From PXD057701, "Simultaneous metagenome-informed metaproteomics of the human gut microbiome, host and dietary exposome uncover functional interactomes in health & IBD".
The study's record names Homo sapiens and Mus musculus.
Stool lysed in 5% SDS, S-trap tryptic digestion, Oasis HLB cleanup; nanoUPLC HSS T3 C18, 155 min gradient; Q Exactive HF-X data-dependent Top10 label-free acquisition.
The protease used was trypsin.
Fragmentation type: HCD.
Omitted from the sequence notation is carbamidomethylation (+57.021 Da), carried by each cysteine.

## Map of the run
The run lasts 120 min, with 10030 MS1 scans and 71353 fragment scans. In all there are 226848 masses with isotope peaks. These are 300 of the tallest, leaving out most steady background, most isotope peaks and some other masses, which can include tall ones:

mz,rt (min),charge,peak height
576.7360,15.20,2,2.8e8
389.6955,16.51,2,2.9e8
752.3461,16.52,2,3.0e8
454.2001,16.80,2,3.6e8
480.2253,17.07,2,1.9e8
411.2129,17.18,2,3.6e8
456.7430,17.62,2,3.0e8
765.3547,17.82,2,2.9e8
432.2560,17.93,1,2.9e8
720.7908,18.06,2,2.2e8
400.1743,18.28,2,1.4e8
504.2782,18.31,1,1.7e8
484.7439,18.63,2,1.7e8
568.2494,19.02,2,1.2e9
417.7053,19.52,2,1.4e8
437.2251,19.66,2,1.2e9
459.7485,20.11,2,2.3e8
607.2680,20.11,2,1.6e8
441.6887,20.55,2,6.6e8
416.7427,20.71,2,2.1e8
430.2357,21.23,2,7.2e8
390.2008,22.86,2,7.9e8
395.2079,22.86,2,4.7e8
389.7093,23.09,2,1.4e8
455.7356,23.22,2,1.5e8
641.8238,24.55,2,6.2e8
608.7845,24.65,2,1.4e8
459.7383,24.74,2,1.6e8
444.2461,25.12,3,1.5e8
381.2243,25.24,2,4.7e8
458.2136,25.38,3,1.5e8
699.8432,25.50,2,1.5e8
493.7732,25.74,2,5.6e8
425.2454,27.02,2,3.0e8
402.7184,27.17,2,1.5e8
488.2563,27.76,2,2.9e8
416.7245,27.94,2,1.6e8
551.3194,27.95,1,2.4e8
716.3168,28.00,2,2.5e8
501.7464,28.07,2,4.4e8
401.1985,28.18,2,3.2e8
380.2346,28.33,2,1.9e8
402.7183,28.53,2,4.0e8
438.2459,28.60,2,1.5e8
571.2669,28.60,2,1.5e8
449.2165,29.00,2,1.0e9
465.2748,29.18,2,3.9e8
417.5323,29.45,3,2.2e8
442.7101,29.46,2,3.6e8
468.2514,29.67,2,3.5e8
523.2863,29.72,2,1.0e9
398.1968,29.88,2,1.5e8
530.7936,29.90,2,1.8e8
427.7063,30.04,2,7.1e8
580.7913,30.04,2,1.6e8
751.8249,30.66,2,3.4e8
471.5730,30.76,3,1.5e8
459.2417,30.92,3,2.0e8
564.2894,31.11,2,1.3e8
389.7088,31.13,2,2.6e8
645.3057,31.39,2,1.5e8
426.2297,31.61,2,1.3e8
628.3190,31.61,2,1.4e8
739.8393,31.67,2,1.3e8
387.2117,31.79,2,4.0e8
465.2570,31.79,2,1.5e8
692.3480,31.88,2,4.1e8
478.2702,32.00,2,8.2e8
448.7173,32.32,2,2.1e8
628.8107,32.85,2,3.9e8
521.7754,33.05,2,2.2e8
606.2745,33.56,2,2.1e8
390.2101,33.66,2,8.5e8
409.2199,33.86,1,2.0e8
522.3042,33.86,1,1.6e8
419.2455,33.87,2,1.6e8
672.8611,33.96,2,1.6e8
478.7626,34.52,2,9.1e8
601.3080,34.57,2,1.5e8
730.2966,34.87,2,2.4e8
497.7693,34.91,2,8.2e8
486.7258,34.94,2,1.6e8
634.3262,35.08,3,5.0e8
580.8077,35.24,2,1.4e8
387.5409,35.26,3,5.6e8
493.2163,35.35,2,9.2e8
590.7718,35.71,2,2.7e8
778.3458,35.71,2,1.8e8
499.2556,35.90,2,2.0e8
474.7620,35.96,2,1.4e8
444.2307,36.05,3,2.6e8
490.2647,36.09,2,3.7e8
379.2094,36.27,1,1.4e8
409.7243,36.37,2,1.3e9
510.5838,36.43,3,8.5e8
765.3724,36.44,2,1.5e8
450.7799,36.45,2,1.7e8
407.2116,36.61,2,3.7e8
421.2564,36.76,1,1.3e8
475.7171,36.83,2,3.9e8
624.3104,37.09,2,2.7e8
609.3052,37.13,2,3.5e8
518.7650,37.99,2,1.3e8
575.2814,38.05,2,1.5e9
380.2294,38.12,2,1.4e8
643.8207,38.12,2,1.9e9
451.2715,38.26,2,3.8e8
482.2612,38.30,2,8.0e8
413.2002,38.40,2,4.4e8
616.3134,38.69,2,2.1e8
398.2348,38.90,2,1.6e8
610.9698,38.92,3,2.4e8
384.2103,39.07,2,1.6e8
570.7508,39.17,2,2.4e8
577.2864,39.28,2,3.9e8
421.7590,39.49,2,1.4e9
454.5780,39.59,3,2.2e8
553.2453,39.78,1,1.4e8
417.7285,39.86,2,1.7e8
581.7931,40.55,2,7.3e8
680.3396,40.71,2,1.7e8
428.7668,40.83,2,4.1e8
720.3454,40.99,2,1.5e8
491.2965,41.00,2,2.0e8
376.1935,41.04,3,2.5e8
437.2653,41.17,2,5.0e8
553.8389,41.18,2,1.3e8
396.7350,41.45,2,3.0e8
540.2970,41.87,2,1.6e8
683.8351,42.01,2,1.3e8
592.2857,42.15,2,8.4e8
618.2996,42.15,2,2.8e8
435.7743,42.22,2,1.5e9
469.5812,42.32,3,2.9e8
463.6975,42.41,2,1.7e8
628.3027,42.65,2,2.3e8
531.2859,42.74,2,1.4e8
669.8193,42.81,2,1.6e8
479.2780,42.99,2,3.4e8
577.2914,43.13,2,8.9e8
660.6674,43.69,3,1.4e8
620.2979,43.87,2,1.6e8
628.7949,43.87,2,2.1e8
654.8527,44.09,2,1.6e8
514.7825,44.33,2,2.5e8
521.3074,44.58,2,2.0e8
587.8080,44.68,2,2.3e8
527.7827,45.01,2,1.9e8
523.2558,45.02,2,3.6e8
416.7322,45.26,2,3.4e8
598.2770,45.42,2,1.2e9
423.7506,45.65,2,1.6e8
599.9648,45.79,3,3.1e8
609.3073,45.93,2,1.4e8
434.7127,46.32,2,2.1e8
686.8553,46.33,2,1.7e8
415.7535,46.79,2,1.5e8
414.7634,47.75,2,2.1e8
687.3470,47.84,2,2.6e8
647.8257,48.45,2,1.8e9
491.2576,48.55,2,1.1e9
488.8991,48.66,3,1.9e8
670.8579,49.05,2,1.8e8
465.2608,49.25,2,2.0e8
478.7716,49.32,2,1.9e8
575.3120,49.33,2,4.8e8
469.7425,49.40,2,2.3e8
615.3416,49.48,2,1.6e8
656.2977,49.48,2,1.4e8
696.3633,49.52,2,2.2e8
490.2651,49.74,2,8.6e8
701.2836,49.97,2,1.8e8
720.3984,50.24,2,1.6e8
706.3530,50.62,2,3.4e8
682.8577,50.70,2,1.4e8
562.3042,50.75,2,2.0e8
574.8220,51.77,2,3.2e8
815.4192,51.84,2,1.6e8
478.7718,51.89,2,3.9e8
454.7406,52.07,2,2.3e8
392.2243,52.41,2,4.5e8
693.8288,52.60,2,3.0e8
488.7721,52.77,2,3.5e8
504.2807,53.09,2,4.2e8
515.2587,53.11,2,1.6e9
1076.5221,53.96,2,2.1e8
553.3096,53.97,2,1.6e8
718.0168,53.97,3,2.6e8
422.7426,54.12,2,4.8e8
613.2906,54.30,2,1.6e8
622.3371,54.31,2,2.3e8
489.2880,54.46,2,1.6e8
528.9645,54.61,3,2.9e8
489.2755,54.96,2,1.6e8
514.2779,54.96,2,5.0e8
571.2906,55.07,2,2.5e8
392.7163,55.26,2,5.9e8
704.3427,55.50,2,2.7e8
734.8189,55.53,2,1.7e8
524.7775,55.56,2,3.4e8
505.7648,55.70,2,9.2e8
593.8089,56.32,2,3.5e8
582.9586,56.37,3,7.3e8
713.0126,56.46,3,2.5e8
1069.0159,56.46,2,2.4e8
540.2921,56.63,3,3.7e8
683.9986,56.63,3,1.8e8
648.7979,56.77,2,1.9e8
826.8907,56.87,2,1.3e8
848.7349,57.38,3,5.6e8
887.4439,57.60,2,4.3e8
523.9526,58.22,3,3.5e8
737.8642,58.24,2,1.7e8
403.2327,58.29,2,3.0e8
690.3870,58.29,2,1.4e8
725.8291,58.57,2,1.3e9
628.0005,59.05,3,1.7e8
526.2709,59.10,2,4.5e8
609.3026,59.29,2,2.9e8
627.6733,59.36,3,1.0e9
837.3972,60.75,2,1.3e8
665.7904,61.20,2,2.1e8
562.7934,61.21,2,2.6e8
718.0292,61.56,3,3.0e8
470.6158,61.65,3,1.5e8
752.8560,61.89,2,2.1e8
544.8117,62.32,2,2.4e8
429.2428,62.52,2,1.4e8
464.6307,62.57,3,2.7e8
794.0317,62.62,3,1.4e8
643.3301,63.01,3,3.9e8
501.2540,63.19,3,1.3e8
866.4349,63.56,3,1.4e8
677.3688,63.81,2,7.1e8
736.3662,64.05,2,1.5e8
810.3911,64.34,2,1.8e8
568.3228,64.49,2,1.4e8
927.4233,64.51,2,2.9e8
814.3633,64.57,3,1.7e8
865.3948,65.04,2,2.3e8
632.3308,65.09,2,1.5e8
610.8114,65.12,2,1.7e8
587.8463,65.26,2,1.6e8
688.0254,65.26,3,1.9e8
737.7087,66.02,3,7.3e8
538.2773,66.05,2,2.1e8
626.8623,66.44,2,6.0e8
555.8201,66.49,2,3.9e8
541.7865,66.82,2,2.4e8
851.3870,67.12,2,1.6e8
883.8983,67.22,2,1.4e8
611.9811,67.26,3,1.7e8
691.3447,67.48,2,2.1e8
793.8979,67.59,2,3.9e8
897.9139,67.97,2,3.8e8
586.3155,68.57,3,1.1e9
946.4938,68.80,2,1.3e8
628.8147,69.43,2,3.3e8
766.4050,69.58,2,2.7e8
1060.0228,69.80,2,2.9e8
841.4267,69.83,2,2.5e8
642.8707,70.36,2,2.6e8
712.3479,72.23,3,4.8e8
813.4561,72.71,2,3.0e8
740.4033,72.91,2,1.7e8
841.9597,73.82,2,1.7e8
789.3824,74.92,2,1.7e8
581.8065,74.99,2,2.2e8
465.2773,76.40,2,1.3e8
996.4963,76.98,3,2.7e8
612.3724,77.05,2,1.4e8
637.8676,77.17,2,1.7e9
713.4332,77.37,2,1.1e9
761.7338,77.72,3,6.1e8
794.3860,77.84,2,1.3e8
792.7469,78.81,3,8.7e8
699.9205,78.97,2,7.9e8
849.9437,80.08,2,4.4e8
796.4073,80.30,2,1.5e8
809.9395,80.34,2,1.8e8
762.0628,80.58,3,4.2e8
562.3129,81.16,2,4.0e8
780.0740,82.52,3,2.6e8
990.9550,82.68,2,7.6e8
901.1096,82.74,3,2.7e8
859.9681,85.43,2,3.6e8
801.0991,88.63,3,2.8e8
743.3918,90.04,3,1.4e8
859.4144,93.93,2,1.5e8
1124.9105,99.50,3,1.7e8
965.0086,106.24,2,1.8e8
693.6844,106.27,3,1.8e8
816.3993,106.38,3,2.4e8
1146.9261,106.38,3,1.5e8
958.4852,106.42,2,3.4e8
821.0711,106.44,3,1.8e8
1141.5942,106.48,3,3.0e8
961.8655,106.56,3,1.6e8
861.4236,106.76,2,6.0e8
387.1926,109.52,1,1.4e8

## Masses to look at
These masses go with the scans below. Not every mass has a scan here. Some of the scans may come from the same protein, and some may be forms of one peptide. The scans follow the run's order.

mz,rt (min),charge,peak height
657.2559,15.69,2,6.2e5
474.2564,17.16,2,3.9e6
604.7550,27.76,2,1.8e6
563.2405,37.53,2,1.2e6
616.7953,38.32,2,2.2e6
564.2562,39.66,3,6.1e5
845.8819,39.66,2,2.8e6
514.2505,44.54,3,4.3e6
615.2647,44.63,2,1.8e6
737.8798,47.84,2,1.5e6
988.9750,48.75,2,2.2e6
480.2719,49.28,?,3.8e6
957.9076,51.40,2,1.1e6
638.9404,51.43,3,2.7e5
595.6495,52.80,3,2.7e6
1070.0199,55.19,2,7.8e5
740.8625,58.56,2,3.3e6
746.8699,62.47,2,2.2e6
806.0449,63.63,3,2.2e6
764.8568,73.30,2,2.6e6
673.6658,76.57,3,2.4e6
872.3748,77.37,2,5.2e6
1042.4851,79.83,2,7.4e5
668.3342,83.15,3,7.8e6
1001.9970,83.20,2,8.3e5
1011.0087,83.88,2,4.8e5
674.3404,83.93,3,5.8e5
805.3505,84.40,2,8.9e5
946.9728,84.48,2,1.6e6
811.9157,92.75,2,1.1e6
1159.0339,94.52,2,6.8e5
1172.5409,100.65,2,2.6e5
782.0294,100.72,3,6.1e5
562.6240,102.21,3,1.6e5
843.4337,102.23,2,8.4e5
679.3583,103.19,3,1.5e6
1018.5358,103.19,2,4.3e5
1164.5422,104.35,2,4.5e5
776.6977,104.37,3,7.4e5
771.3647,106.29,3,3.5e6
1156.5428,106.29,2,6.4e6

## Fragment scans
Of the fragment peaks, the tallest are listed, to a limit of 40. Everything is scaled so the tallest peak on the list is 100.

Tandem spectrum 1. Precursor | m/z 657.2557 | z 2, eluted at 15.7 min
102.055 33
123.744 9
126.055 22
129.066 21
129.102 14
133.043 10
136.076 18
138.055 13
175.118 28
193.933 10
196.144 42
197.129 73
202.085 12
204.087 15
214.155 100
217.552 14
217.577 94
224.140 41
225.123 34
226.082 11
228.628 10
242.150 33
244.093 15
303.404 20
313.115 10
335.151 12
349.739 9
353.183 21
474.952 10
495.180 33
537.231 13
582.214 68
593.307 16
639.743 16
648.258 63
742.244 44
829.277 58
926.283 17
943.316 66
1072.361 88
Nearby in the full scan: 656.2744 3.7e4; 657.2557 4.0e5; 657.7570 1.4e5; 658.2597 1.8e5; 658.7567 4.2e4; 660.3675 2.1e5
Plausible peptides:
* QLENSCSCCR (prob. 99%)
Matched peaks:
- a2, 214.155
- y8, 1072.361
- y4, 582.214
- y7, 943.316
- precursor-18^2, 648.258
- y6, 829.277
- y5, 742.244
- b2-18, 224.140
- b2-17, 225.123
- b2, 242.150
- Imm-E, 102.055
- y3, 495.180
- y1, 175.118
- b3-18, 353.183
- y7-17, 926.283
- int. EN, 244.093
- y2, 335.151
- int. EN-18, 226.082
- Imm-C(cam), 133.043

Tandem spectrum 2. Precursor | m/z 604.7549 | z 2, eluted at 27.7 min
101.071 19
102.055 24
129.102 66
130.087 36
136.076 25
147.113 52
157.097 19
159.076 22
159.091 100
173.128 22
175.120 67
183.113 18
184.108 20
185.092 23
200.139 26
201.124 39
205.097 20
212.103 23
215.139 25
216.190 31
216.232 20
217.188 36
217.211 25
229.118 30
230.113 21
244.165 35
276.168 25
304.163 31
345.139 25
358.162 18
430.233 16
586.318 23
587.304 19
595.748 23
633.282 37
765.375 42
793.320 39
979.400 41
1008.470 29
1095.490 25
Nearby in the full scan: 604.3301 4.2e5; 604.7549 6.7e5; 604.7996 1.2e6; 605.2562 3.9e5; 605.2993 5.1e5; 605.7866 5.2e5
Plausible peptides:
* QTWCAEEER (prob. 99%)
Matched peaks:
- Imm-W, 159.091
- y1, 175.120
- y7, 979.400
- y6, 793.320
- y5, 633.282
- y2, 304.163
- Imm-E, 102.055
- b2-18, 212.103
- precursor-18^2, 595.748
- b2, 230.113
- a1, 101.071

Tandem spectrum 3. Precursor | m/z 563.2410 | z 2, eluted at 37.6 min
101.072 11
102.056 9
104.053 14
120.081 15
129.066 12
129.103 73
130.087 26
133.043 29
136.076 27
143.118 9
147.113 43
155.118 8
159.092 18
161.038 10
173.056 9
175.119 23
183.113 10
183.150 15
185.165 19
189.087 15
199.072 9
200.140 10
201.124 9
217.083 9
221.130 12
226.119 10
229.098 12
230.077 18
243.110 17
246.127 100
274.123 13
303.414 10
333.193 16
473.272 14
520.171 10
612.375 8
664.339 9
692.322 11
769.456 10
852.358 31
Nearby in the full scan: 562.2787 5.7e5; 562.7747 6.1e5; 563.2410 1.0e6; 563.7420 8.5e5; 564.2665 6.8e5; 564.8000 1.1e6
Plausible peptides:
* CICTEEWK (prob. 98%)
Matched peaks:
- a2, 246.127
- y1-18, 129.103
- y1, 147.113
- y6, 852.358
- a1, 133.043
- y1-17, 130.087
- Imm-W, 159.092
- y2, 333.193
- b2, 274.123
- y5, 692.322
- int. CTEE, 520.171
- Imm-E, 102.056

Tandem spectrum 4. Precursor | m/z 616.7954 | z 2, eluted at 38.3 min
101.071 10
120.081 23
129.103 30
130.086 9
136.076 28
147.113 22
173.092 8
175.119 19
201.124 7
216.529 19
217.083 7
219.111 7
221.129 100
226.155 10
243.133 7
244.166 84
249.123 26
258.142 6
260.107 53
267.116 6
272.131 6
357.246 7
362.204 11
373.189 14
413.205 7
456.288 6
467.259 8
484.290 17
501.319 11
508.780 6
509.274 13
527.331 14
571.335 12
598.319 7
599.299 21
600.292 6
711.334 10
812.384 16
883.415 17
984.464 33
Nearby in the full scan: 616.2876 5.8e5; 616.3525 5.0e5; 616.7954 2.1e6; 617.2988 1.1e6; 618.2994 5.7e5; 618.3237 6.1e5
Plausible peptides:
* TFTATSDFSQK (prob. 99%)
Matched peaks:
- a2, 221.129
- y9, 984.464
- y1-18, 129.103
- b2, 249.123
- Imm-F, 120.081
- y1, 147.113
- y8, 883.415
- y7, 812.384
- y4, 509.274
- y3, 362.204
- Imm-Q, 101.071
- y6, 711.334
- y1-17, 130.086
- y2-17, 258.142

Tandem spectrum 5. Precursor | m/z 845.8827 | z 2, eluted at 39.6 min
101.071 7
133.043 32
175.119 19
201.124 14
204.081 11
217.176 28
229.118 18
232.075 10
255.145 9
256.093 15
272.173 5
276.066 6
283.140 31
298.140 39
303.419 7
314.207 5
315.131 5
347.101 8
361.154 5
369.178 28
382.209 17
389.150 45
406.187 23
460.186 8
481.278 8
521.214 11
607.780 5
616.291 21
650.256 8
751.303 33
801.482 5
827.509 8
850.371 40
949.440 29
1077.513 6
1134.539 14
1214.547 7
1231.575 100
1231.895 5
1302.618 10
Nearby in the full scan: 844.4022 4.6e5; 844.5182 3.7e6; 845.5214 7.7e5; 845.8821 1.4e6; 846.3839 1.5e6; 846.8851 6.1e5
Plausible peptides:
* IDCAPGQVVTEDACR (prob. 99%)
Matched peaks:
- y11, 1231.575
- b3, 389.150
- y7, 850.371
- y6, 751.303
- Imm-C(cam), 133.043
- int. PGQ, 283.140
- y8, 949.440
- y3, 406.187
- y11^2, 616.291
- y1, 175.119
- b2, 229.118
- int. PGQV, 382.209
- a2, 201.124
- int. CA-28, 204.081
- y4, 521.214
- int. CA, 232.075
- y12, 1302.618
- b4, 460.186
- int. PGQVV, 481.278
- int. DCA, 347.101
- y5, 650.256
- Imm-Q, 101.071
- y11-17, 1214.547
- int. DC, 276.066
- a3, 361.154
- y11-17^2, 607.780

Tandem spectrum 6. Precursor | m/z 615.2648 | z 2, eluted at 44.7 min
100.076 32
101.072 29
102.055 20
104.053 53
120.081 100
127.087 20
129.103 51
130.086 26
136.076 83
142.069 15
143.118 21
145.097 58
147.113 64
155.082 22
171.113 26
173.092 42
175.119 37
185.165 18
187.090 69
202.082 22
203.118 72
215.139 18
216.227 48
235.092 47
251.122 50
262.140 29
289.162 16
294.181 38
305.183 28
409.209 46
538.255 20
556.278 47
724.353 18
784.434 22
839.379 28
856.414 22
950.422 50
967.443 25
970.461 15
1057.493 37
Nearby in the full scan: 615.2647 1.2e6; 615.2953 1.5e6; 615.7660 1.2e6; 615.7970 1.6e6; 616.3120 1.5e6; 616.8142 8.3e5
Plausible peptides:
* MMQDSVEDFK (prob. 99%)
Matched peaks:
- Imm-F, 120.081
- y1, 147.113
- Imm-M, 104.053
- y1-18, 129.103
- a2, 235.092
- y3, 409.209
- y2, 294.181
- Imm-Q, 101.072
- y7, 839.379
- y1-17, 130.086
- y8, 967.443
- y4, 538.255
- Imm-E, 102.055
- y6, 724.353

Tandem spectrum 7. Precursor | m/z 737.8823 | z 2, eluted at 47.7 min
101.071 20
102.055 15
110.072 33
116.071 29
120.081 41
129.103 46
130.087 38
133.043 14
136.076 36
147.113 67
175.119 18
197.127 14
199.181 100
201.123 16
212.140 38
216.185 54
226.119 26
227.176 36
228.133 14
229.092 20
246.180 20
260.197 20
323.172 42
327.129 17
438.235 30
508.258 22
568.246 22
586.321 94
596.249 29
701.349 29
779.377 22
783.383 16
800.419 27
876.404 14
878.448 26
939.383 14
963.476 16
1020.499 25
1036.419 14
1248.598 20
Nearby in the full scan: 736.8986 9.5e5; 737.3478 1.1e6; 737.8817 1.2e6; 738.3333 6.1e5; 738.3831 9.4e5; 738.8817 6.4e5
Plausible peptides:
* IINNGYVDPNDIK (prob. 99%)
Matched peaks:
- a2, 199.181
- y5, 586.321
- y1, 147.113
- y1-18, 129.103
- y1-17, 130.087
- b2, 227.176
- Imm-Y, 136.076
- b4-17, 438.235
- y6, 701.349
- y7, 800.419
- y9, 1020.499
- int. NN, 229.092
- y2, 260.197
- y11, 1248.598
- int. DPN, 327.129
- y8, 963.476
- y7-17, 783.383
- int. IN, 228.133

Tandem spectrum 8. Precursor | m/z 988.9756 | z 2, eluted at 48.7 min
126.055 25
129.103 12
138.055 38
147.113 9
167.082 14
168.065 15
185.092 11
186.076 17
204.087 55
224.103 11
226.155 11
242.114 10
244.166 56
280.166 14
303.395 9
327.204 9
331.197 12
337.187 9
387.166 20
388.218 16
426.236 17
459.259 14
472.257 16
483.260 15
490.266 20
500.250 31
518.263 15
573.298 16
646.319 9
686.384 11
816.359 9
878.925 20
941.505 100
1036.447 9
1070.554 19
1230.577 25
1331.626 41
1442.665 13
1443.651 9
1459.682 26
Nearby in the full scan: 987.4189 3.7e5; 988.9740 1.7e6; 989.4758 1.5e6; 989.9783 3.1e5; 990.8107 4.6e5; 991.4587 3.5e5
Plausible peptides:
* YGPSLQTCEPGTLNAGSPK (prob. 99%)
Matched peaks:
- y10, 941.505
- y2, 244.166
- y13, 1331.626
- b5-18, 500.250
- y14, 1459.682
- y12, 1230.577
- b4-18, 387.166
- y17^2, 878.925
- a5, 490.266
- y11, 1070.554
- int. PSLQ, 426.236
- y6, 573.298
- y4, 388.218
- b5, 518.263
- y5, 459.259
- int. PS-18, 167.082
- y14-17, 1442.665
- y1-18, 129.103
- y3, 331.197
- int. PS, 185.092
- y2-18, 226.155
- y7, 686.384
- int. GPS-18, 224.103
- int. GPS, 242.114
- b6, 646.319
- b9, 1036.447
- y1, 147.113

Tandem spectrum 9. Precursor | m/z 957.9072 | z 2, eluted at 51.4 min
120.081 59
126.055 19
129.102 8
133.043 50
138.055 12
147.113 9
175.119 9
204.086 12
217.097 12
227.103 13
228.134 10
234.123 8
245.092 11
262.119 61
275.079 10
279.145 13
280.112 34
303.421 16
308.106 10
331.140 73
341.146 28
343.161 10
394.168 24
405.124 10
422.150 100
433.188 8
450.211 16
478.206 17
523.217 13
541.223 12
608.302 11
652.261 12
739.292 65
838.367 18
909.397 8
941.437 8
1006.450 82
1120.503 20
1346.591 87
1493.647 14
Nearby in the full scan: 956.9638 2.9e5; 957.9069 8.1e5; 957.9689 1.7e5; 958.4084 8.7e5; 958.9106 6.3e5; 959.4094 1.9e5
Plausible peptides:
* FNCFPENPAVSEESCK (prob. 99%)
Matched peaks:
- b3, 422.150
- y12, 1346.591
- y9, 1006.450
- y6, 739.292
- b2, 262.119
- Imm-F, 120.081
- Imm-C(cam), 133.043
- int. CF-28, 280.112
- int. PEN, 341.146
- y10, 1120.503
- y7, 838.367
- y13, 1493.647
- y4, 523.217
- int. PE, 227.103
- y5, 652.261
- b2-17, 245.092
- int. PENPAV, 608.302
- int. CF, 308.106
- b3-17, 405.124
- int. NC, 275.079
- y1, 147.113
- y8, 909.397
- a2, 234.123
- y1-18, 129.102

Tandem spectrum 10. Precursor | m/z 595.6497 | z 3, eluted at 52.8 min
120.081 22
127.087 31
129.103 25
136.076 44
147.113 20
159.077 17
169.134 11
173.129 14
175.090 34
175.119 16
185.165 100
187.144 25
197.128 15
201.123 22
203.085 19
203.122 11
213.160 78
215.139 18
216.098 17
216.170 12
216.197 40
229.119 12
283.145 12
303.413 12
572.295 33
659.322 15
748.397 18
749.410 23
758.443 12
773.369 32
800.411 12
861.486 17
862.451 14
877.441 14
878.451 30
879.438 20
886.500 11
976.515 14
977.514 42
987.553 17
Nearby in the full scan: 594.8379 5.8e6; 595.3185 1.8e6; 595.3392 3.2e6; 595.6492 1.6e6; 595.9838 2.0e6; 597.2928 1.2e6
Plausible peptides:
* LTVQDKDLVNSPNWR (prob. 90%)
Matched peaks:
- y4, 572.295
- y6, 773.369
- a2, 187.144
- b2, 215.139
- y1, 175.119
- y5, 659.322
- b2-18, 197.128
- b7, 800.411

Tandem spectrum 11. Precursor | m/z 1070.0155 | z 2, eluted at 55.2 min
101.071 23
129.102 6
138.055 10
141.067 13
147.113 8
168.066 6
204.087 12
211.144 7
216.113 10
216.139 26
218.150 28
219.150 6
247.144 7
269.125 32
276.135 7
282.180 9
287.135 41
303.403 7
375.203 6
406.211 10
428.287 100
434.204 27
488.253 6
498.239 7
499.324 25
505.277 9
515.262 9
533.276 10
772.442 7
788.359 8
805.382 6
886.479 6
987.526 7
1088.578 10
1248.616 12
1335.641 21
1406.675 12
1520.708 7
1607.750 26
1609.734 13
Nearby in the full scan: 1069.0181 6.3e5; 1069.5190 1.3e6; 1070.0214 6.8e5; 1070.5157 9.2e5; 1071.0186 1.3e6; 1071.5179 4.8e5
Plausible peptides:
* SMTIVSNASCTTNCLAPLAK (prob. 99%)
Matched peaks:
- y4, 428.287
- y2, 218.150
- y15, 1607.750
- y5, 499.324
- y12, 1335.641
- y13, 1406.675
- y11, 1248.616
- y10, 1088.578
- int. LAP, 282.180
- y1, 147.113
- int. PL, 211.144
- y14, 1520.708
- y7, 772.442
- y9, 987.526
- y1-18, 129.102
- y8, 886.479

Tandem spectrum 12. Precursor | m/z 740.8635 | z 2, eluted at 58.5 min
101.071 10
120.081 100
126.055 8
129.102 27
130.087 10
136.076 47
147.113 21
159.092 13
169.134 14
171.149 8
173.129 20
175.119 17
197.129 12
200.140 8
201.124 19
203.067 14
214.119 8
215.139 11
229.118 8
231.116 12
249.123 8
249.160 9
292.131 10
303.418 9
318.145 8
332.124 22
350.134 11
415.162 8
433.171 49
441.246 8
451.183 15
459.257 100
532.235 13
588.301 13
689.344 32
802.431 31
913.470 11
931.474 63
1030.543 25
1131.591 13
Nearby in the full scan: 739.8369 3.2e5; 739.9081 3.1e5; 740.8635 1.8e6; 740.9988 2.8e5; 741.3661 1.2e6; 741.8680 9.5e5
Plausible peptides: none found

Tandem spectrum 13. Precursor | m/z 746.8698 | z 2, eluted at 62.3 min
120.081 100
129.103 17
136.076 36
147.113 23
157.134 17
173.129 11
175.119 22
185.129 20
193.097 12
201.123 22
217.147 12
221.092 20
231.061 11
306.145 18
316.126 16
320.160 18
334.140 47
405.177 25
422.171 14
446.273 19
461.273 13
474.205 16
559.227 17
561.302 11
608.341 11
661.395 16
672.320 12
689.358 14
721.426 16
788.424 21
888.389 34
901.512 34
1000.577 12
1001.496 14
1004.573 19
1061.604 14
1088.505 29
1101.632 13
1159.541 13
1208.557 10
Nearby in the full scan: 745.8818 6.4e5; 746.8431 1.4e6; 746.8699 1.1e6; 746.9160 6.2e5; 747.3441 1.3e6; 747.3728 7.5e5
Plausible peptides:
* DDNSGPSVLFSVQK (prob. 99%)
Matched peaks:
- Imm-F, 120.081
- y1, 147.113
- y9, 1004.573
- y1-18, 129.103
- y6, 721.426
- y10, 1061.604
- y13^2, 689.358
- y4, 461.273
- y5, 608.341
- b2, 231.061

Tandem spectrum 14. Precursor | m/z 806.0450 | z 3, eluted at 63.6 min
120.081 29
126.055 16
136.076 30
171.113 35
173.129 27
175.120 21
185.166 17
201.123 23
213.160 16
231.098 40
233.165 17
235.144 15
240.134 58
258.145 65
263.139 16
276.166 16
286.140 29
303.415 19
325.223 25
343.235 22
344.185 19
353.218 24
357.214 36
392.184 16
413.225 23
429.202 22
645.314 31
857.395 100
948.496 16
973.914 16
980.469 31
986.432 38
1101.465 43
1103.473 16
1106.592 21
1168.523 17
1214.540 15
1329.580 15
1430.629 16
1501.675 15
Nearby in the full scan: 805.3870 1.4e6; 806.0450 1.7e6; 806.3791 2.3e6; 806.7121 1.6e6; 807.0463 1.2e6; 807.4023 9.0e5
Plausible peptides:
* IGSIVGEVCATDLDEPDTMHTR (prob. 99%)
Matched peaks:
- y7, 857.395
- b3, 258.145
- b3-18, 240.134
- y9, 1101.465
- y8, 986.432
- int. GSIV, 357.214
- b2, 171.113
- y5, 645.314
- int. VGE, 286.140
- int. SI-28, 173.129
- b4-18, 353.218
- y3, 413.225
- int. SI, 201.123
- y7^2, 429.202
- y1, 175.120
- int. IV-28, 185.166
- y12, 1430.629
- y17^2, 973.914
- int. IV, 213.160
- y2, 276.166
- y10, 1214.540
- y11, 1329.580
- y13, 1501.675

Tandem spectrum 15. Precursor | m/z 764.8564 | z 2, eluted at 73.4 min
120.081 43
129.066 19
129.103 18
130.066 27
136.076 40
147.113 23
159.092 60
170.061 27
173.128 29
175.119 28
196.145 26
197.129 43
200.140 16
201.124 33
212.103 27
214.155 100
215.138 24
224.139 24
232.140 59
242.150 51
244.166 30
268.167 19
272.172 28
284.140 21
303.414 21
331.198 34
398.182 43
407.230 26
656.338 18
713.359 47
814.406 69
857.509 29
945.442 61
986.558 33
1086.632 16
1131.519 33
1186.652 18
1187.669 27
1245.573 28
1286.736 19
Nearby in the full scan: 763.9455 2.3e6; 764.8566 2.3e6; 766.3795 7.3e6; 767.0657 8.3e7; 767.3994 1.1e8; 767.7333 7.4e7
Plausible peptides:
* WPNWMTGGPETPR (prob. 99%)
Matched peaks:
- y8, 814.406
- y9, 945.442
- Imm-W, 159.092
- y7, 713.359
- b3, 398.182
- y10, 1131.519
- y2, 272.172
- y11, 1245.573
- y1, 175.119
- int. GGP, 212.103
- b2, 284.140
- y6, 656.338

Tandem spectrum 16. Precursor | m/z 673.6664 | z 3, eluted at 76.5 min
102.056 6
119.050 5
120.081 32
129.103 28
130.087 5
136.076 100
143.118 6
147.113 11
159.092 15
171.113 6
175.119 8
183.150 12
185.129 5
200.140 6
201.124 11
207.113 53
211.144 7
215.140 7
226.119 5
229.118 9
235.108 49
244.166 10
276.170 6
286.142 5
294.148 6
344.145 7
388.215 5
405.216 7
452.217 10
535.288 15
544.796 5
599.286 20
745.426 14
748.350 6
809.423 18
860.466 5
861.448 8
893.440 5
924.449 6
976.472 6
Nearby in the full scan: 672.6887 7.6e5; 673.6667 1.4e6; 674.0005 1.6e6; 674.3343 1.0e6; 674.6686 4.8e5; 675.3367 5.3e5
Plausible peptides:
* YAVEDFKEIDPIFGTM(ox)K (prob. 90%)
Matched peaks:
- Imm-Y, 136.076
- a2, 207.113
- b2, 235.108
- Imm-F, 120.081
- y1-18, 129.103
- y5, 599.286
- y7, 809.423
- y5-64, 535.288
- y7-64, 745.426
- int. PI-28, 183.150
- y1, 147.113
- int. VE-28, 201.124
- y4, 452.217
- int. VE, 229.118
- int. VED, 344.145
- int. PI, 211.144
- y7^2, 405.216
- int. AV, 171.113
- int. FK, 276.170
- int. AV-28, 143.118
- y2, 294.148
- y8, 924.449
- Imm-E, 102.056
- y1-17, 130.087

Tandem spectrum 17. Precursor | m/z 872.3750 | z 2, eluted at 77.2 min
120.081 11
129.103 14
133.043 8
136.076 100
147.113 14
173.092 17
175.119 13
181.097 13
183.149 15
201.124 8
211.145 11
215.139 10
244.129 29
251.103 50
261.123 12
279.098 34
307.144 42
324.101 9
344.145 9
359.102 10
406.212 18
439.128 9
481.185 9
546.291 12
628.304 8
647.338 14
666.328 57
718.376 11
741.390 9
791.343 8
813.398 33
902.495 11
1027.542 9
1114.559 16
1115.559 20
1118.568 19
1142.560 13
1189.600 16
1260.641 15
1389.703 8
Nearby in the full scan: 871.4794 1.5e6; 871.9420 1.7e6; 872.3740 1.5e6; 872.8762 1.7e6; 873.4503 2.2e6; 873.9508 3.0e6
Plausible peptides:
* DYYCDTIFPYVCK (prob. 98%)
Matched peaks:
- Imm-Y, 136.076
- y5, 666.328
- a2, 251.103
- y2, 307.144
- b2, 279.098
- y6, 813.398
- y3, 406.212
- y1, 147.113
- y1-18, 129.103
- y9, 1142.560
- int. PY, 261.123
- Imm-F, 120.081
- int. TI, 215.139
- int. YC, 324.101
- int. YCD, 439.128
- Imm-C(cam), 133.043

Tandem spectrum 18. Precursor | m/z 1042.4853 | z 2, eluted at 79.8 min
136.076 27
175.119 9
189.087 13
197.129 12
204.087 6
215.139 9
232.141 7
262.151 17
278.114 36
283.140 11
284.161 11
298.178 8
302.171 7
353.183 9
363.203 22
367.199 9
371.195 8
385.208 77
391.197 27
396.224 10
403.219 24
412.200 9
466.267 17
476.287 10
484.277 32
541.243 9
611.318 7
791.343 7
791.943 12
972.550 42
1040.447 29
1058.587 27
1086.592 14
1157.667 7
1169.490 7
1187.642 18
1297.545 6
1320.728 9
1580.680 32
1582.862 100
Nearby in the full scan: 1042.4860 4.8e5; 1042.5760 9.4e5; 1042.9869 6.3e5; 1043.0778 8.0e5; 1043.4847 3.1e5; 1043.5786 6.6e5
Plausible peptides:
* GGYILPWQEPGMNTYDSR (prob. 90%)
Matched peaks:
- b3, 278.114
- y13, 1580.680
- y9, 1040.447
- b4, 391.197
- Imm-Y, 136.076
- a4, 363.203
- y2, 262.151
- int. PWQE, 541.243
- int. PWQ, 412.200
- y1, 175.119
- y10, 1169.490
- y11, 1297.545

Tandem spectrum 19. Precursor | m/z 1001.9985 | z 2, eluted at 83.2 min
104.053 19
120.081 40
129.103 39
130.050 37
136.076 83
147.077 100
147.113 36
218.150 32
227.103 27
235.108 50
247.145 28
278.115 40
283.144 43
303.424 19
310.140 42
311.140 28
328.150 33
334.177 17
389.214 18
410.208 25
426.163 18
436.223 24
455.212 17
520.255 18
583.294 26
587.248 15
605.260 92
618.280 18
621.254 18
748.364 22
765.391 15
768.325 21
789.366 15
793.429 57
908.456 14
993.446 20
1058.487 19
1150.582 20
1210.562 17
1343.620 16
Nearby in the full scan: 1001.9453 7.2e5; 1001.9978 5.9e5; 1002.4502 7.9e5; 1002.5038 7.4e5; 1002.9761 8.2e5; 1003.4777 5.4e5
Compared with scan 16, the neutral mass is about 15.99 Da lighter. Recurring here: scan 16's b2 and y1. Moved by the same mass: scan 16's y4 to 436.223, y5 to 583.294, y7 to 793.429, y8 to 908.456.
Plausible peptides:
* YAVEDFKEIDPIFGTMK (prob. 99%)
Matched peaks:
- Imm-Y, 136.076
- y7, 793.429
- b2, 235.108
- Imm-F, 120.081
- y1-18, 129.103
- y1, 147.113
- y5, 583.294
- y4, 436.223
- y10, 1150.582
- Imm-M, 104.053
- int. EIDP, 455.212
- b3, 334.177
- b10, 1210.562
- y8, 908.456

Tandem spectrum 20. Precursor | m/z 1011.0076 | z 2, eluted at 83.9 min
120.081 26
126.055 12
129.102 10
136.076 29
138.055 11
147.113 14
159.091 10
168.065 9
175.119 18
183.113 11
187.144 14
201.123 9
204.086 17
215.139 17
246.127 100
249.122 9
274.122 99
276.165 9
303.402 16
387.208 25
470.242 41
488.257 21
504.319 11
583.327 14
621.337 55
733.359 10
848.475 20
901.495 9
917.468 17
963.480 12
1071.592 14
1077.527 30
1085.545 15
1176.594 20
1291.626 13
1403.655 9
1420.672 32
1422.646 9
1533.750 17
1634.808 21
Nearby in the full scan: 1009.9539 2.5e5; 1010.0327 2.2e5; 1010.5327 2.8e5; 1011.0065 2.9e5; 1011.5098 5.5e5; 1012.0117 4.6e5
Plausible peptides:
* CIITIEDVNDNLPTFTR (prob. 99%)
Matched peaks:
- a2, 246.127
- b2, 274.122
- y5, 621.337
- b4-18, 470.242
- y12, 1420.672
- y9, 1077.527
- Imm-F, 120.081
- b3, 387.208
- b4, 488.257
- y14, 1634.808
- y10, 1176.594
- y7, 848.475
- y1, 175.119
- y13, 1533.750
- int. IT, 215.139
- b5-18, 583.327
- int. IT-28, 187.144
- y11, 1291.626
- y8, 963.480
- y2, 276.165
- y12-17, 1403.655
- int. TF, 249.122

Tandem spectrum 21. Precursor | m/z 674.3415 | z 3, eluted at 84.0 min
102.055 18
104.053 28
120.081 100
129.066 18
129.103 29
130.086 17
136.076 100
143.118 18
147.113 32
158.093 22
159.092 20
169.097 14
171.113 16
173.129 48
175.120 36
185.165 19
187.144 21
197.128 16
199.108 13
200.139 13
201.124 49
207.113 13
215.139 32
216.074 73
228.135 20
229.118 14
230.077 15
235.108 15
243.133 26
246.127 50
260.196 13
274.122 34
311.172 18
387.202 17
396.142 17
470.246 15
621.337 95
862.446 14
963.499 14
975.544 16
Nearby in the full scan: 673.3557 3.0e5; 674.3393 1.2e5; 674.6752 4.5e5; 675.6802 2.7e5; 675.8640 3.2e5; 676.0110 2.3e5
Same neutral mass as scan 20, in a different charge state and at about the same time. Shared peaks include scan 20's b2, y1, y5 and y8.
Plausible peptides:
* CIITIEDVNDNLPTFTR (prob. 90%)
Matched peaks:
- Imm-F, 120.081
- y5, 621.337
- a2, 246.127
- y1, 175.120
- b2, 274.122
- y1-17, 158.093
- y5^2, 311.172
- Imm-E, 102.055
- b4-18, 470.246
- y8, 963.499

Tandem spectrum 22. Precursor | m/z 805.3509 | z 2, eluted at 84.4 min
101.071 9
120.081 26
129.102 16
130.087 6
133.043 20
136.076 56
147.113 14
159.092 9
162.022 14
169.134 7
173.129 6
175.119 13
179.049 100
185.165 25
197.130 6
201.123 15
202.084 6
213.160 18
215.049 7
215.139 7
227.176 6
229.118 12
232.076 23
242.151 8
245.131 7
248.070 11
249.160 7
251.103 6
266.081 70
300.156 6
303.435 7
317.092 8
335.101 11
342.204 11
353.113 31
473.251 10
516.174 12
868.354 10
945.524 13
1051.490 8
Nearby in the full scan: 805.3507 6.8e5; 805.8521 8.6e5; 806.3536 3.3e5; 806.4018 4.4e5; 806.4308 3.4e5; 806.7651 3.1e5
Plausible peptides:
* ACYSSALDILYSSC (prob. 90%)
Matched peaks:
- y1, 179.049
- y2, 266.081
- Imm-Y, 136.076
- y3, 353.113
- b2, 232.076
- Imm-C(cam), 133.043
- int. LD-28, 201.123
- int. LD, 229.118
- y4, 516.174
- y3-18, 335.101
- y2-18, 248.070
- int. LDI, 342.204
- b8, 868.354
- int. YS, 251.103
- int. ALD, 300.156
- int. IL, 227.176

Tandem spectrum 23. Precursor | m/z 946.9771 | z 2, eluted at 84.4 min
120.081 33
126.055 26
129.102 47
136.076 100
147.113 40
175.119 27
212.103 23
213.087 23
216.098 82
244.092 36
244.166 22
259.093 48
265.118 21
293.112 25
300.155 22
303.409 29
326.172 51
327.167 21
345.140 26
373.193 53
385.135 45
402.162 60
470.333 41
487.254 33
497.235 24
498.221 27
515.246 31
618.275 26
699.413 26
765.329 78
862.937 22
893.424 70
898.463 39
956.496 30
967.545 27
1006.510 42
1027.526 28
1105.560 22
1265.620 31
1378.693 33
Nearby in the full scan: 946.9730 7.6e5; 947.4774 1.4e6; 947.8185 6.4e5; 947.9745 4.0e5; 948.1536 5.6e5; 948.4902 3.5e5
Plausible peptides:
* TNEGILCVIKPLDYEE (prob. 90%)
Matched peaks:
- Imm-Y, 136.076
- b2, 216.098
- y6, 765.329
- y7, 893.424
- b4, 402.162
- int. LCV, 373.193
- int. PLD, 326.172
- y2-18, 259.093
- b4-17, 385.135
- y8, 1006.510
- int. NE, 244.092
- a5, 487.254
- y11, 1378.693
- y10, 1265.620
- b5, 515.246
- b5-17, 498.221
- int. PLDYE, 618.275
- b3, 345.140
- int. YE, 293.112
- b5-18, 497.235
- int. EGI, 300.155
- int. YE-28, 265.118

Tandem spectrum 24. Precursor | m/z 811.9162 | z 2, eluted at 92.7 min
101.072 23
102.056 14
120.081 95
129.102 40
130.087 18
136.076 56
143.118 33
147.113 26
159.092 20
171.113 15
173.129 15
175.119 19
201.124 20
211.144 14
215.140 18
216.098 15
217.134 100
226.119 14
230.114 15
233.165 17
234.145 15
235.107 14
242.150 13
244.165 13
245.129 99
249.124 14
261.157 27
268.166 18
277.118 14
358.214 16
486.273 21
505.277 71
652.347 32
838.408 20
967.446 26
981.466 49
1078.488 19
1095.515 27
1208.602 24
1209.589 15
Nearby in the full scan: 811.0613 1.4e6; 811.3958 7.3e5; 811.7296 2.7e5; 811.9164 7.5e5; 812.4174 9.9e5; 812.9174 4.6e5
Plausible peptides:
* GLPFIQEADFPFNK (prob. 99%)
Matched peaks:
- Imm-F, 120.081
- y4, 505.277
- y1-18, 129.102
- a2, 143.118
- y5, 652.347
- y2, 261.157
- y9, 1095.515
- y1, 147.113
- y8, 967.446
- y10, 1208.602
- Imm-Q, 101.072
- int. PFIQ, 486.273
- y7, 838.408
- y9-17, 1078.488
- y1-17, 130.087
- b3, 268.166
- int. LPF, 358.214
- b2, 171.113
- Imm-E, 102.056

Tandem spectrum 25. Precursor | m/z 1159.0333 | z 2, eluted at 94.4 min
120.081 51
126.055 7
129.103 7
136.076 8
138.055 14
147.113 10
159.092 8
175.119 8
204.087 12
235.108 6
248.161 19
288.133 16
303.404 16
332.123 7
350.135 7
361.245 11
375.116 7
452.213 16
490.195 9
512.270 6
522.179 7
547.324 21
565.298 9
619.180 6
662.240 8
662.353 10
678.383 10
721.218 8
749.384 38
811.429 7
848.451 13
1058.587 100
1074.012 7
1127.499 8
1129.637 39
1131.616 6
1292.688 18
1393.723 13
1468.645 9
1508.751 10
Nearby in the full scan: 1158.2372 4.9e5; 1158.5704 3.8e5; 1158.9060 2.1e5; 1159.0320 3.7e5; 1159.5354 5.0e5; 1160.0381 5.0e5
Plausible peptides: no reliable match

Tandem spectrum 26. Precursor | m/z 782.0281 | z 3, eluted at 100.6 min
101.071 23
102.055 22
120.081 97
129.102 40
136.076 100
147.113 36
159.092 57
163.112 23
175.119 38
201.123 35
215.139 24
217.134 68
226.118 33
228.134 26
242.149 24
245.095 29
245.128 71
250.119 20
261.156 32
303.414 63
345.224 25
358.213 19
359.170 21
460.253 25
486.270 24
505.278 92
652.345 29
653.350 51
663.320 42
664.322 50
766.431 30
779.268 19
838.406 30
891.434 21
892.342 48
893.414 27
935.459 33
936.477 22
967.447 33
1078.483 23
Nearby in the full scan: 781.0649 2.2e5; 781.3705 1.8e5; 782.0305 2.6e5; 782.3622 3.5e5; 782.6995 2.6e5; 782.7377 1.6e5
Compared with scan 24, the neutral mass is about 721.24 Da heavier. The peaks in common include scan 24's y1, y2, y4, y5, y7 and y8. Shifted by that mass: scan 24's b2 to 892.342 (b7 here).
Plausible peptides:
* TM(ox)M(ox)YYGLPFIQEADFPFNK (prob. 90%)
Matched peaks:
- Imm-Y, 136.076
- Imm-F, 120.081
- y4, 505.278
- b7, 892.342
- y1-18, 129.102
- y1, 147.113
- y8, 967.447
- y2, 261.156
- y7, 838.406
- y5, 652.345
- int. PFIQ, 486.270
- Imm-Q, 101.071
- y9-17, 1078.483
- Imm-E, 102.055
- int. PFN, 359.170
- int. LPF, 358.213
- b6, 779.268

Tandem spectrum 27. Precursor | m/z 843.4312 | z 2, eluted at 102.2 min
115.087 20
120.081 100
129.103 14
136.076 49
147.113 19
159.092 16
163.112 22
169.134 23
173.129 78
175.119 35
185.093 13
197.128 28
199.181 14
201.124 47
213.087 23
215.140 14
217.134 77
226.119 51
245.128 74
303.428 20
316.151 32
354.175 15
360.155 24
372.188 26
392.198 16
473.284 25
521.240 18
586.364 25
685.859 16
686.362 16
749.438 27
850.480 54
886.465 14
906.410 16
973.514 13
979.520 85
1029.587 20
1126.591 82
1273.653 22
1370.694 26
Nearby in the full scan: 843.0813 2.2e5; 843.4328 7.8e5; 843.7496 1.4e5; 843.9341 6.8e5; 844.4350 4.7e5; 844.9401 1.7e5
Plausible peptides:
* SLDPFFETYINALR (prob. 99%)
Matched peaks:
- Imm-F, 120.081
- y8, 979.520
- y9, 1126.591
- a2, 173.129
- int. PF-28, 217.134
- int. PF, 245.128
- y7, 850.480
- Imm-Y, 136.076
- b2, 201.124
- y1, 175.119
- b3, 316.151
- y6, 749.438
- y4, 473.284
- y5, 586.364
- int. DPF, 360.155
- int. DP, 213.087
- y10, 1273.653
- int. PFFE, 521.240
- int. PFF, 392.198
- y11^2 iso1, 686.362
- y11^2, 685.859
- int. DP-28, 185.093

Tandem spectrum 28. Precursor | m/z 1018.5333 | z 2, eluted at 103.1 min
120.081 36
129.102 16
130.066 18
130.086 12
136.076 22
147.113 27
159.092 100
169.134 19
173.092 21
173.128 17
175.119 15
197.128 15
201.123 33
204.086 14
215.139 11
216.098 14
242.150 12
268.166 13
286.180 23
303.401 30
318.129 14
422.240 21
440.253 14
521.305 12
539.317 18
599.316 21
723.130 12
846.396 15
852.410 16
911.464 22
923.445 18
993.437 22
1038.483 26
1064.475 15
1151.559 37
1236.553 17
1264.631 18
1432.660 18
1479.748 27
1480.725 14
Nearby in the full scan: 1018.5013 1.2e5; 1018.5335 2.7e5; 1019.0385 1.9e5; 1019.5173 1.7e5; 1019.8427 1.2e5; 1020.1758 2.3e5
Plausible peptides:
* TAIATVSQILDASEDVFQK (prob. 99%)
Matched peaks:
- y10, 1151.559
- Imm-F, 120.081
- int. TV, 201.123
- y1, 147.113
- y13, 1479.748
- y9, 1038.483
- b3, 286.180
- b2, 173.092
- y3, 422.240
- y11, 1264.631
- y8, 923.445
- b6-18, 539.317
- int. TV-28, 173.128
- y7, 852.410
- y1-18, 129.102
- b5-18, 440.253
- int. SQ, 216.098
- b3-18, 268.166
- y4, 521.305
- int. QI, 242.150
- y1-17, 130.086

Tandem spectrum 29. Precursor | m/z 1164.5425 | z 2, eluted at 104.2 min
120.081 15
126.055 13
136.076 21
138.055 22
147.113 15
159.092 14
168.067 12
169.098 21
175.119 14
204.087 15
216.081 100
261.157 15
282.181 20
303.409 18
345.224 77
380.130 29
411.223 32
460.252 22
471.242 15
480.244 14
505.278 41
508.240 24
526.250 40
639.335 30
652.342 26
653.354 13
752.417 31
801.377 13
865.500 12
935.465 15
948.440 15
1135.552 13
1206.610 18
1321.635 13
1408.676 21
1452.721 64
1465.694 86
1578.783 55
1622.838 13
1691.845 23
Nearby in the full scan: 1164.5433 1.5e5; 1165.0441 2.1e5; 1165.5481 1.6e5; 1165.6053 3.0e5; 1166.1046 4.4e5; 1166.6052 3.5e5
Relative to scan 26, this peptide measures about 15.99 Da lighter. Recurring here: that scan's y1, y2, y4 and y5.
Plausible peptides:
* TMM(ox)YYGLPFIQEADFPFNK (prob. 65%)
* TM(ox)MYYGLPFIQEADFPFNK (prob. 25%)
Matched peaks, taking the likeliest candidate:
- y12, 1452.721
- y4, 505.278
- b3, 380.130
- y5, 652.342
- Imm-Y, 136.076
- Imm-F, 120.081
- y2, 261.157
- y1, 147.113
- y14, 1622.838

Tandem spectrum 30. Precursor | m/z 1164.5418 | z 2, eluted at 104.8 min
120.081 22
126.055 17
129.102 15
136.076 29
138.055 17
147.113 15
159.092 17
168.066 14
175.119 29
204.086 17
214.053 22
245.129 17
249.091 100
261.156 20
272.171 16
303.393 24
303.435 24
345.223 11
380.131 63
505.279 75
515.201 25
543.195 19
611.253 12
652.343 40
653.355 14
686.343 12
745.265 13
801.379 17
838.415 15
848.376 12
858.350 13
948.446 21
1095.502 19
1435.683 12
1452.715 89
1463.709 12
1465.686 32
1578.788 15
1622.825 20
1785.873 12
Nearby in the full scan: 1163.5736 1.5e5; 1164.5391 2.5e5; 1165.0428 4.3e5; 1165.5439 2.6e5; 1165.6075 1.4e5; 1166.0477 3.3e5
Against scan 26, this peptide measures about 15.99 Da lighter. The peaks in common include that scan's y1, y2, y4, y5 and y7.
Plausible peptides:
* TM(ox)MYYGLPFIQEADFPFNK (prob. 95%)
Matched peaks:
- b2, 249.091
- y12, 1452.715
- y4, 505.279
- b3, 380.131
- y5, 652.343
- Imm-Y, 136.076
- a4, 515.201
- Imm-F, 120.081
- y2, 261.156
- y14, 1622.825
- b4, 543.195
- y9, 1095.502
- int. PF, 245.129
- y7, 838.415
- y1-18, 129.102
- y1, 147.113
- b6-18, 745.265
- b7-18, 858.350
- y15, 1785.873
- y12-17, 1435.683

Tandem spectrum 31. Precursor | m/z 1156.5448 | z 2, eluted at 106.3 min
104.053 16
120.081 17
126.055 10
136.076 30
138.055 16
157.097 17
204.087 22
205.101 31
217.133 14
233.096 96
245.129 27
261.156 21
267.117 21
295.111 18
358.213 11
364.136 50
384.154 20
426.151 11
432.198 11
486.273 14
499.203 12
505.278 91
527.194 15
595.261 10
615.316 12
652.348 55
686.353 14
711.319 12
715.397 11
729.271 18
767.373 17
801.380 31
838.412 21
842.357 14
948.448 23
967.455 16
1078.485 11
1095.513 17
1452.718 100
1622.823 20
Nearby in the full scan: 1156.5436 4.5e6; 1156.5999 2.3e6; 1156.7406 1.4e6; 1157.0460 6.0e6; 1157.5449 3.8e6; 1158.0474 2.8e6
Compared with scan 30, this peptide measures about 15.99 Da lighter. Shared peaks include scan 30's y2, y4, y5, y7, y9, y12 and y14. Shifted by that mass: scan 30's b2 to 233.096, b3 to 364.136.
Plausible peptides:
* TMMYYGLPFIQEADFPFNK (prob. 99%)
Matched peaks:
- y12, 1452.718
- b2, 233.096
- y4, 505.278
- y5, 652.348
- b3, 364.136
- a2, 205.101
- Imm-Y, 136.076
- int. PF, 245.129
- y7, 838.412
- int. MY-28, 267.117
- y2, 261.156
- int. YYG, 384.154
- y14, 1622.823
- b6-18, 729.271
- int. MY, 295.111
- y6, 767.373
- y9, 1095.513
- Imm-F, 120.081
- Imm-M, 104.053
- y8, 967.455
- int. PF-28, 217.133
- int. PFIQ, 486.273
- b7-18, 842.357
- int. PFIQEA, 686.353
- int. PFIQE, 615.316
- int. LPF, 358.213
- int. MMY, 426.151
- y9-17, 1078.485

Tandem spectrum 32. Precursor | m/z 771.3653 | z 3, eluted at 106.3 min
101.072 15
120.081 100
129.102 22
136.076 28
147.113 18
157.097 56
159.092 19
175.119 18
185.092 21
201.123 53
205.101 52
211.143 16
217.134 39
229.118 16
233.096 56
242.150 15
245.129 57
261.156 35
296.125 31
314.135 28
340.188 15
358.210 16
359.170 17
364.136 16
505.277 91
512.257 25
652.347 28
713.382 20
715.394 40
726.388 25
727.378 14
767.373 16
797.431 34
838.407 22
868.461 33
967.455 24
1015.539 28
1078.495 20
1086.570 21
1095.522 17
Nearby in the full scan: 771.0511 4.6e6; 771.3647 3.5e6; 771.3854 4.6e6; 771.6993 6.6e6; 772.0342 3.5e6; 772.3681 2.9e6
Same neutral mass as scan 31, at another charge and at about the same time. The peaks in common include that scan's b3, y2, y4, y5, y6, y7, y8 and y9.
Plausible peptides:
* TMMYYGLPFIQEADFPFNK (prob. 99%)
Matched peaks:
- Imm-F, 120.081
- y4, 505.277
- int. PF, 245.129
- b2, 233.096
- a2, 205.101
- int. PF-28, 217.134
- y2, 261.156
- y5, 652.347
- Imm-Y, 136.076
- y8, 967.455
- y1-18, 129.102
- y7, 838.407
- y1, 147.113
- y9, 1095.522
- int. PFN, 359.170
- b3, 364.136
- int. LP, 211.143
- y6, 767.373
- int. LPF, 358.210
- Imm-Q, 101.072
- int. IQ, 242.150

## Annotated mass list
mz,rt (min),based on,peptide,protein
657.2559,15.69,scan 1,QLENSCSCCR,Muc19
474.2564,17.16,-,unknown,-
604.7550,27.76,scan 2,QTWCAEEER,Muc19
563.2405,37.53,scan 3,CICTEEWK,Adgrg7
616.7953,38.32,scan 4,TFTATSDFSQK,Adgrg7
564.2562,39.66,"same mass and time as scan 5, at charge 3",IDCAPGQVVTEDACR,Mgam2-ps
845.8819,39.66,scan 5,IDCAPGQVVTEDACR,Mgam2-ps
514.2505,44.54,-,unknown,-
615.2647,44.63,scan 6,MMQDSVEDFK,Krt4 (or a close relative)
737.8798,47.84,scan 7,IINNGYVDPNDIK,Mgam2-ps
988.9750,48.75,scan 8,YGPSLQTCEPGTLNAGSPK,Adgrg7
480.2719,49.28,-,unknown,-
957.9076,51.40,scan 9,FNCFPENPAVSEESCK,Mgam2-ps
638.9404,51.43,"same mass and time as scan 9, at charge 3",FNCFPENPAVSEESCK,Mgam2-ps
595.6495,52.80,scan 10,LTVQDKDLVNSPNWR,Dsc2
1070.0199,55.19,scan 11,SMTIVSNASCTTNCLAPLAK,Gapdhs
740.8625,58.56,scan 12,unknown,-
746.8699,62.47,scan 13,DDNSGPSVLFSVQK,Adgrg7
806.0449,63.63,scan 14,IGSIVGEVCATDLDEPDTMHTR,Dsc2
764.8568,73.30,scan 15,WPNWMTGGPETPR,Slc3a1
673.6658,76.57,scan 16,YAVEDFKEIDPIFGTM(ox)K,Slc3a1
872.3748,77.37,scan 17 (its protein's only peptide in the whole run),DYYCDTIFPYVCK,Reg3d (rests on one peptide)
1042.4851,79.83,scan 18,GGYILPWQEPGMNTYDSR,Mgam2-ps
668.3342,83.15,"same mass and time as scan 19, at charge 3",YAVEDFKEIDPIFGTMK,Slc3a1
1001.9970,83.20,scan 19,YAVEDFKEIDPIFGTMK,Slc3a1
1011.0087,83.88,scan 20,CIITIEDVNDNLPTFTR,Dsc2
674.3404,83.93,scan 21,CIITIEDVNDNLPTFTR,Dsc2
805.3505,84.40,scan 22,ACYSSALDILYSSC,Slc3a1
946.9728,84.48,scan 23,TNEGILCVIKPLDYEE,Dsc2
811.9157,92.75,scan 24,GLPFIQEADFPFNK,Slc3a1
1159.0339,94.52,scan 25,unknown,-
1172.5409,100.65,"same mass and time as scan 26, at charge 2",TM(ox)M(ox)YYGLPFIQEADFPFNK,Slc3a1
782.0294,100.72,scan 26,TM(ox)M(ox)YYGLPFIQEADFPFNK,Slc3a1
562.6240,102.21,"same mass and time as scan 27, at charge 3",SLDPFFETYINALR,Krt4 (or a close relative)
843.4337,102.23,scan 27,SLDPFFETYINALR,Krt4 (or a close relative)
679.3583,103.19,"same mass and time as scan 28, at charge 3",TAIATVSQILDASEDVFQK,Adgrg7
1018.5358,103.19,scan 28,TAIATVSQILDASEDVFQK,Adgrg7
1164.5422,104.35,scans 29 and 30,TM(ox)MYYGLPFIQEADFPFNK,Slc3a1
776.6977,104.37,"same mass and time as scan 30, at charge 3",TM(ox)MYYGLPFIQEADFPFNK,Slc3a1
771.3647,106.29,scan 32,TMMYYGLPFIQEADFPFNK,Slc3a1
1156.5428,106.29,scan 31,TMMYYGLPFIQEADFPFNK,Slc3a1

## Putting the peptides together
- Scans 1 and 2: 2 peptides of Mucin-19 (Muc19, Q6PZE0, Mus musculus). These scans cover residues 7412-7420 and 7474-7483 of its 7524 residues.
- Scans 3, 4, 8, 13 and 28: 5 peptides of Adhesion G-protein coupled receptor G7 (Adgrg7, Q8BM96, Mus musculus). These scans cover residues 63-70, 98-116, 202-220, 262-275 and 331-341 of its 785 residues.
- Scans 5, 7, 9 and 18: 4 peptides of Sucrase-isomaltase, intestinal (Mgam2-ps, A0A571BDS5, Mus musculus). These scans cover residues 51-65, 837-849, 916-931 and 1674-1691 of its 2379 residues.
- Scans 6 and 27: 2 peptides of Keratin, type II cytoskeletal 4 (Krt4, P07744, Mus musculus). These scans cover residues 192-205 and 224-233 of its 525 residues.
- Scans 10, 14, 20, 21 and 23: 4 peptides of Desmocollin-2 (Dsc2, P55292, Mus musculus). These scans cover residues 258-279, 341-357, 376-390 and 412-427 of its 902 residues.
- Scans 15, 16, 19, 22, 24, 26, 29, 30, 31 and 32: 5 peptides of Amino acid transporter heavy chain SLC3A1 (Slc3a1, Q91WV7, Mus musculus). These scans cover residues 174-190, 392-410, 439-451 and 672-685 of its 685 residues.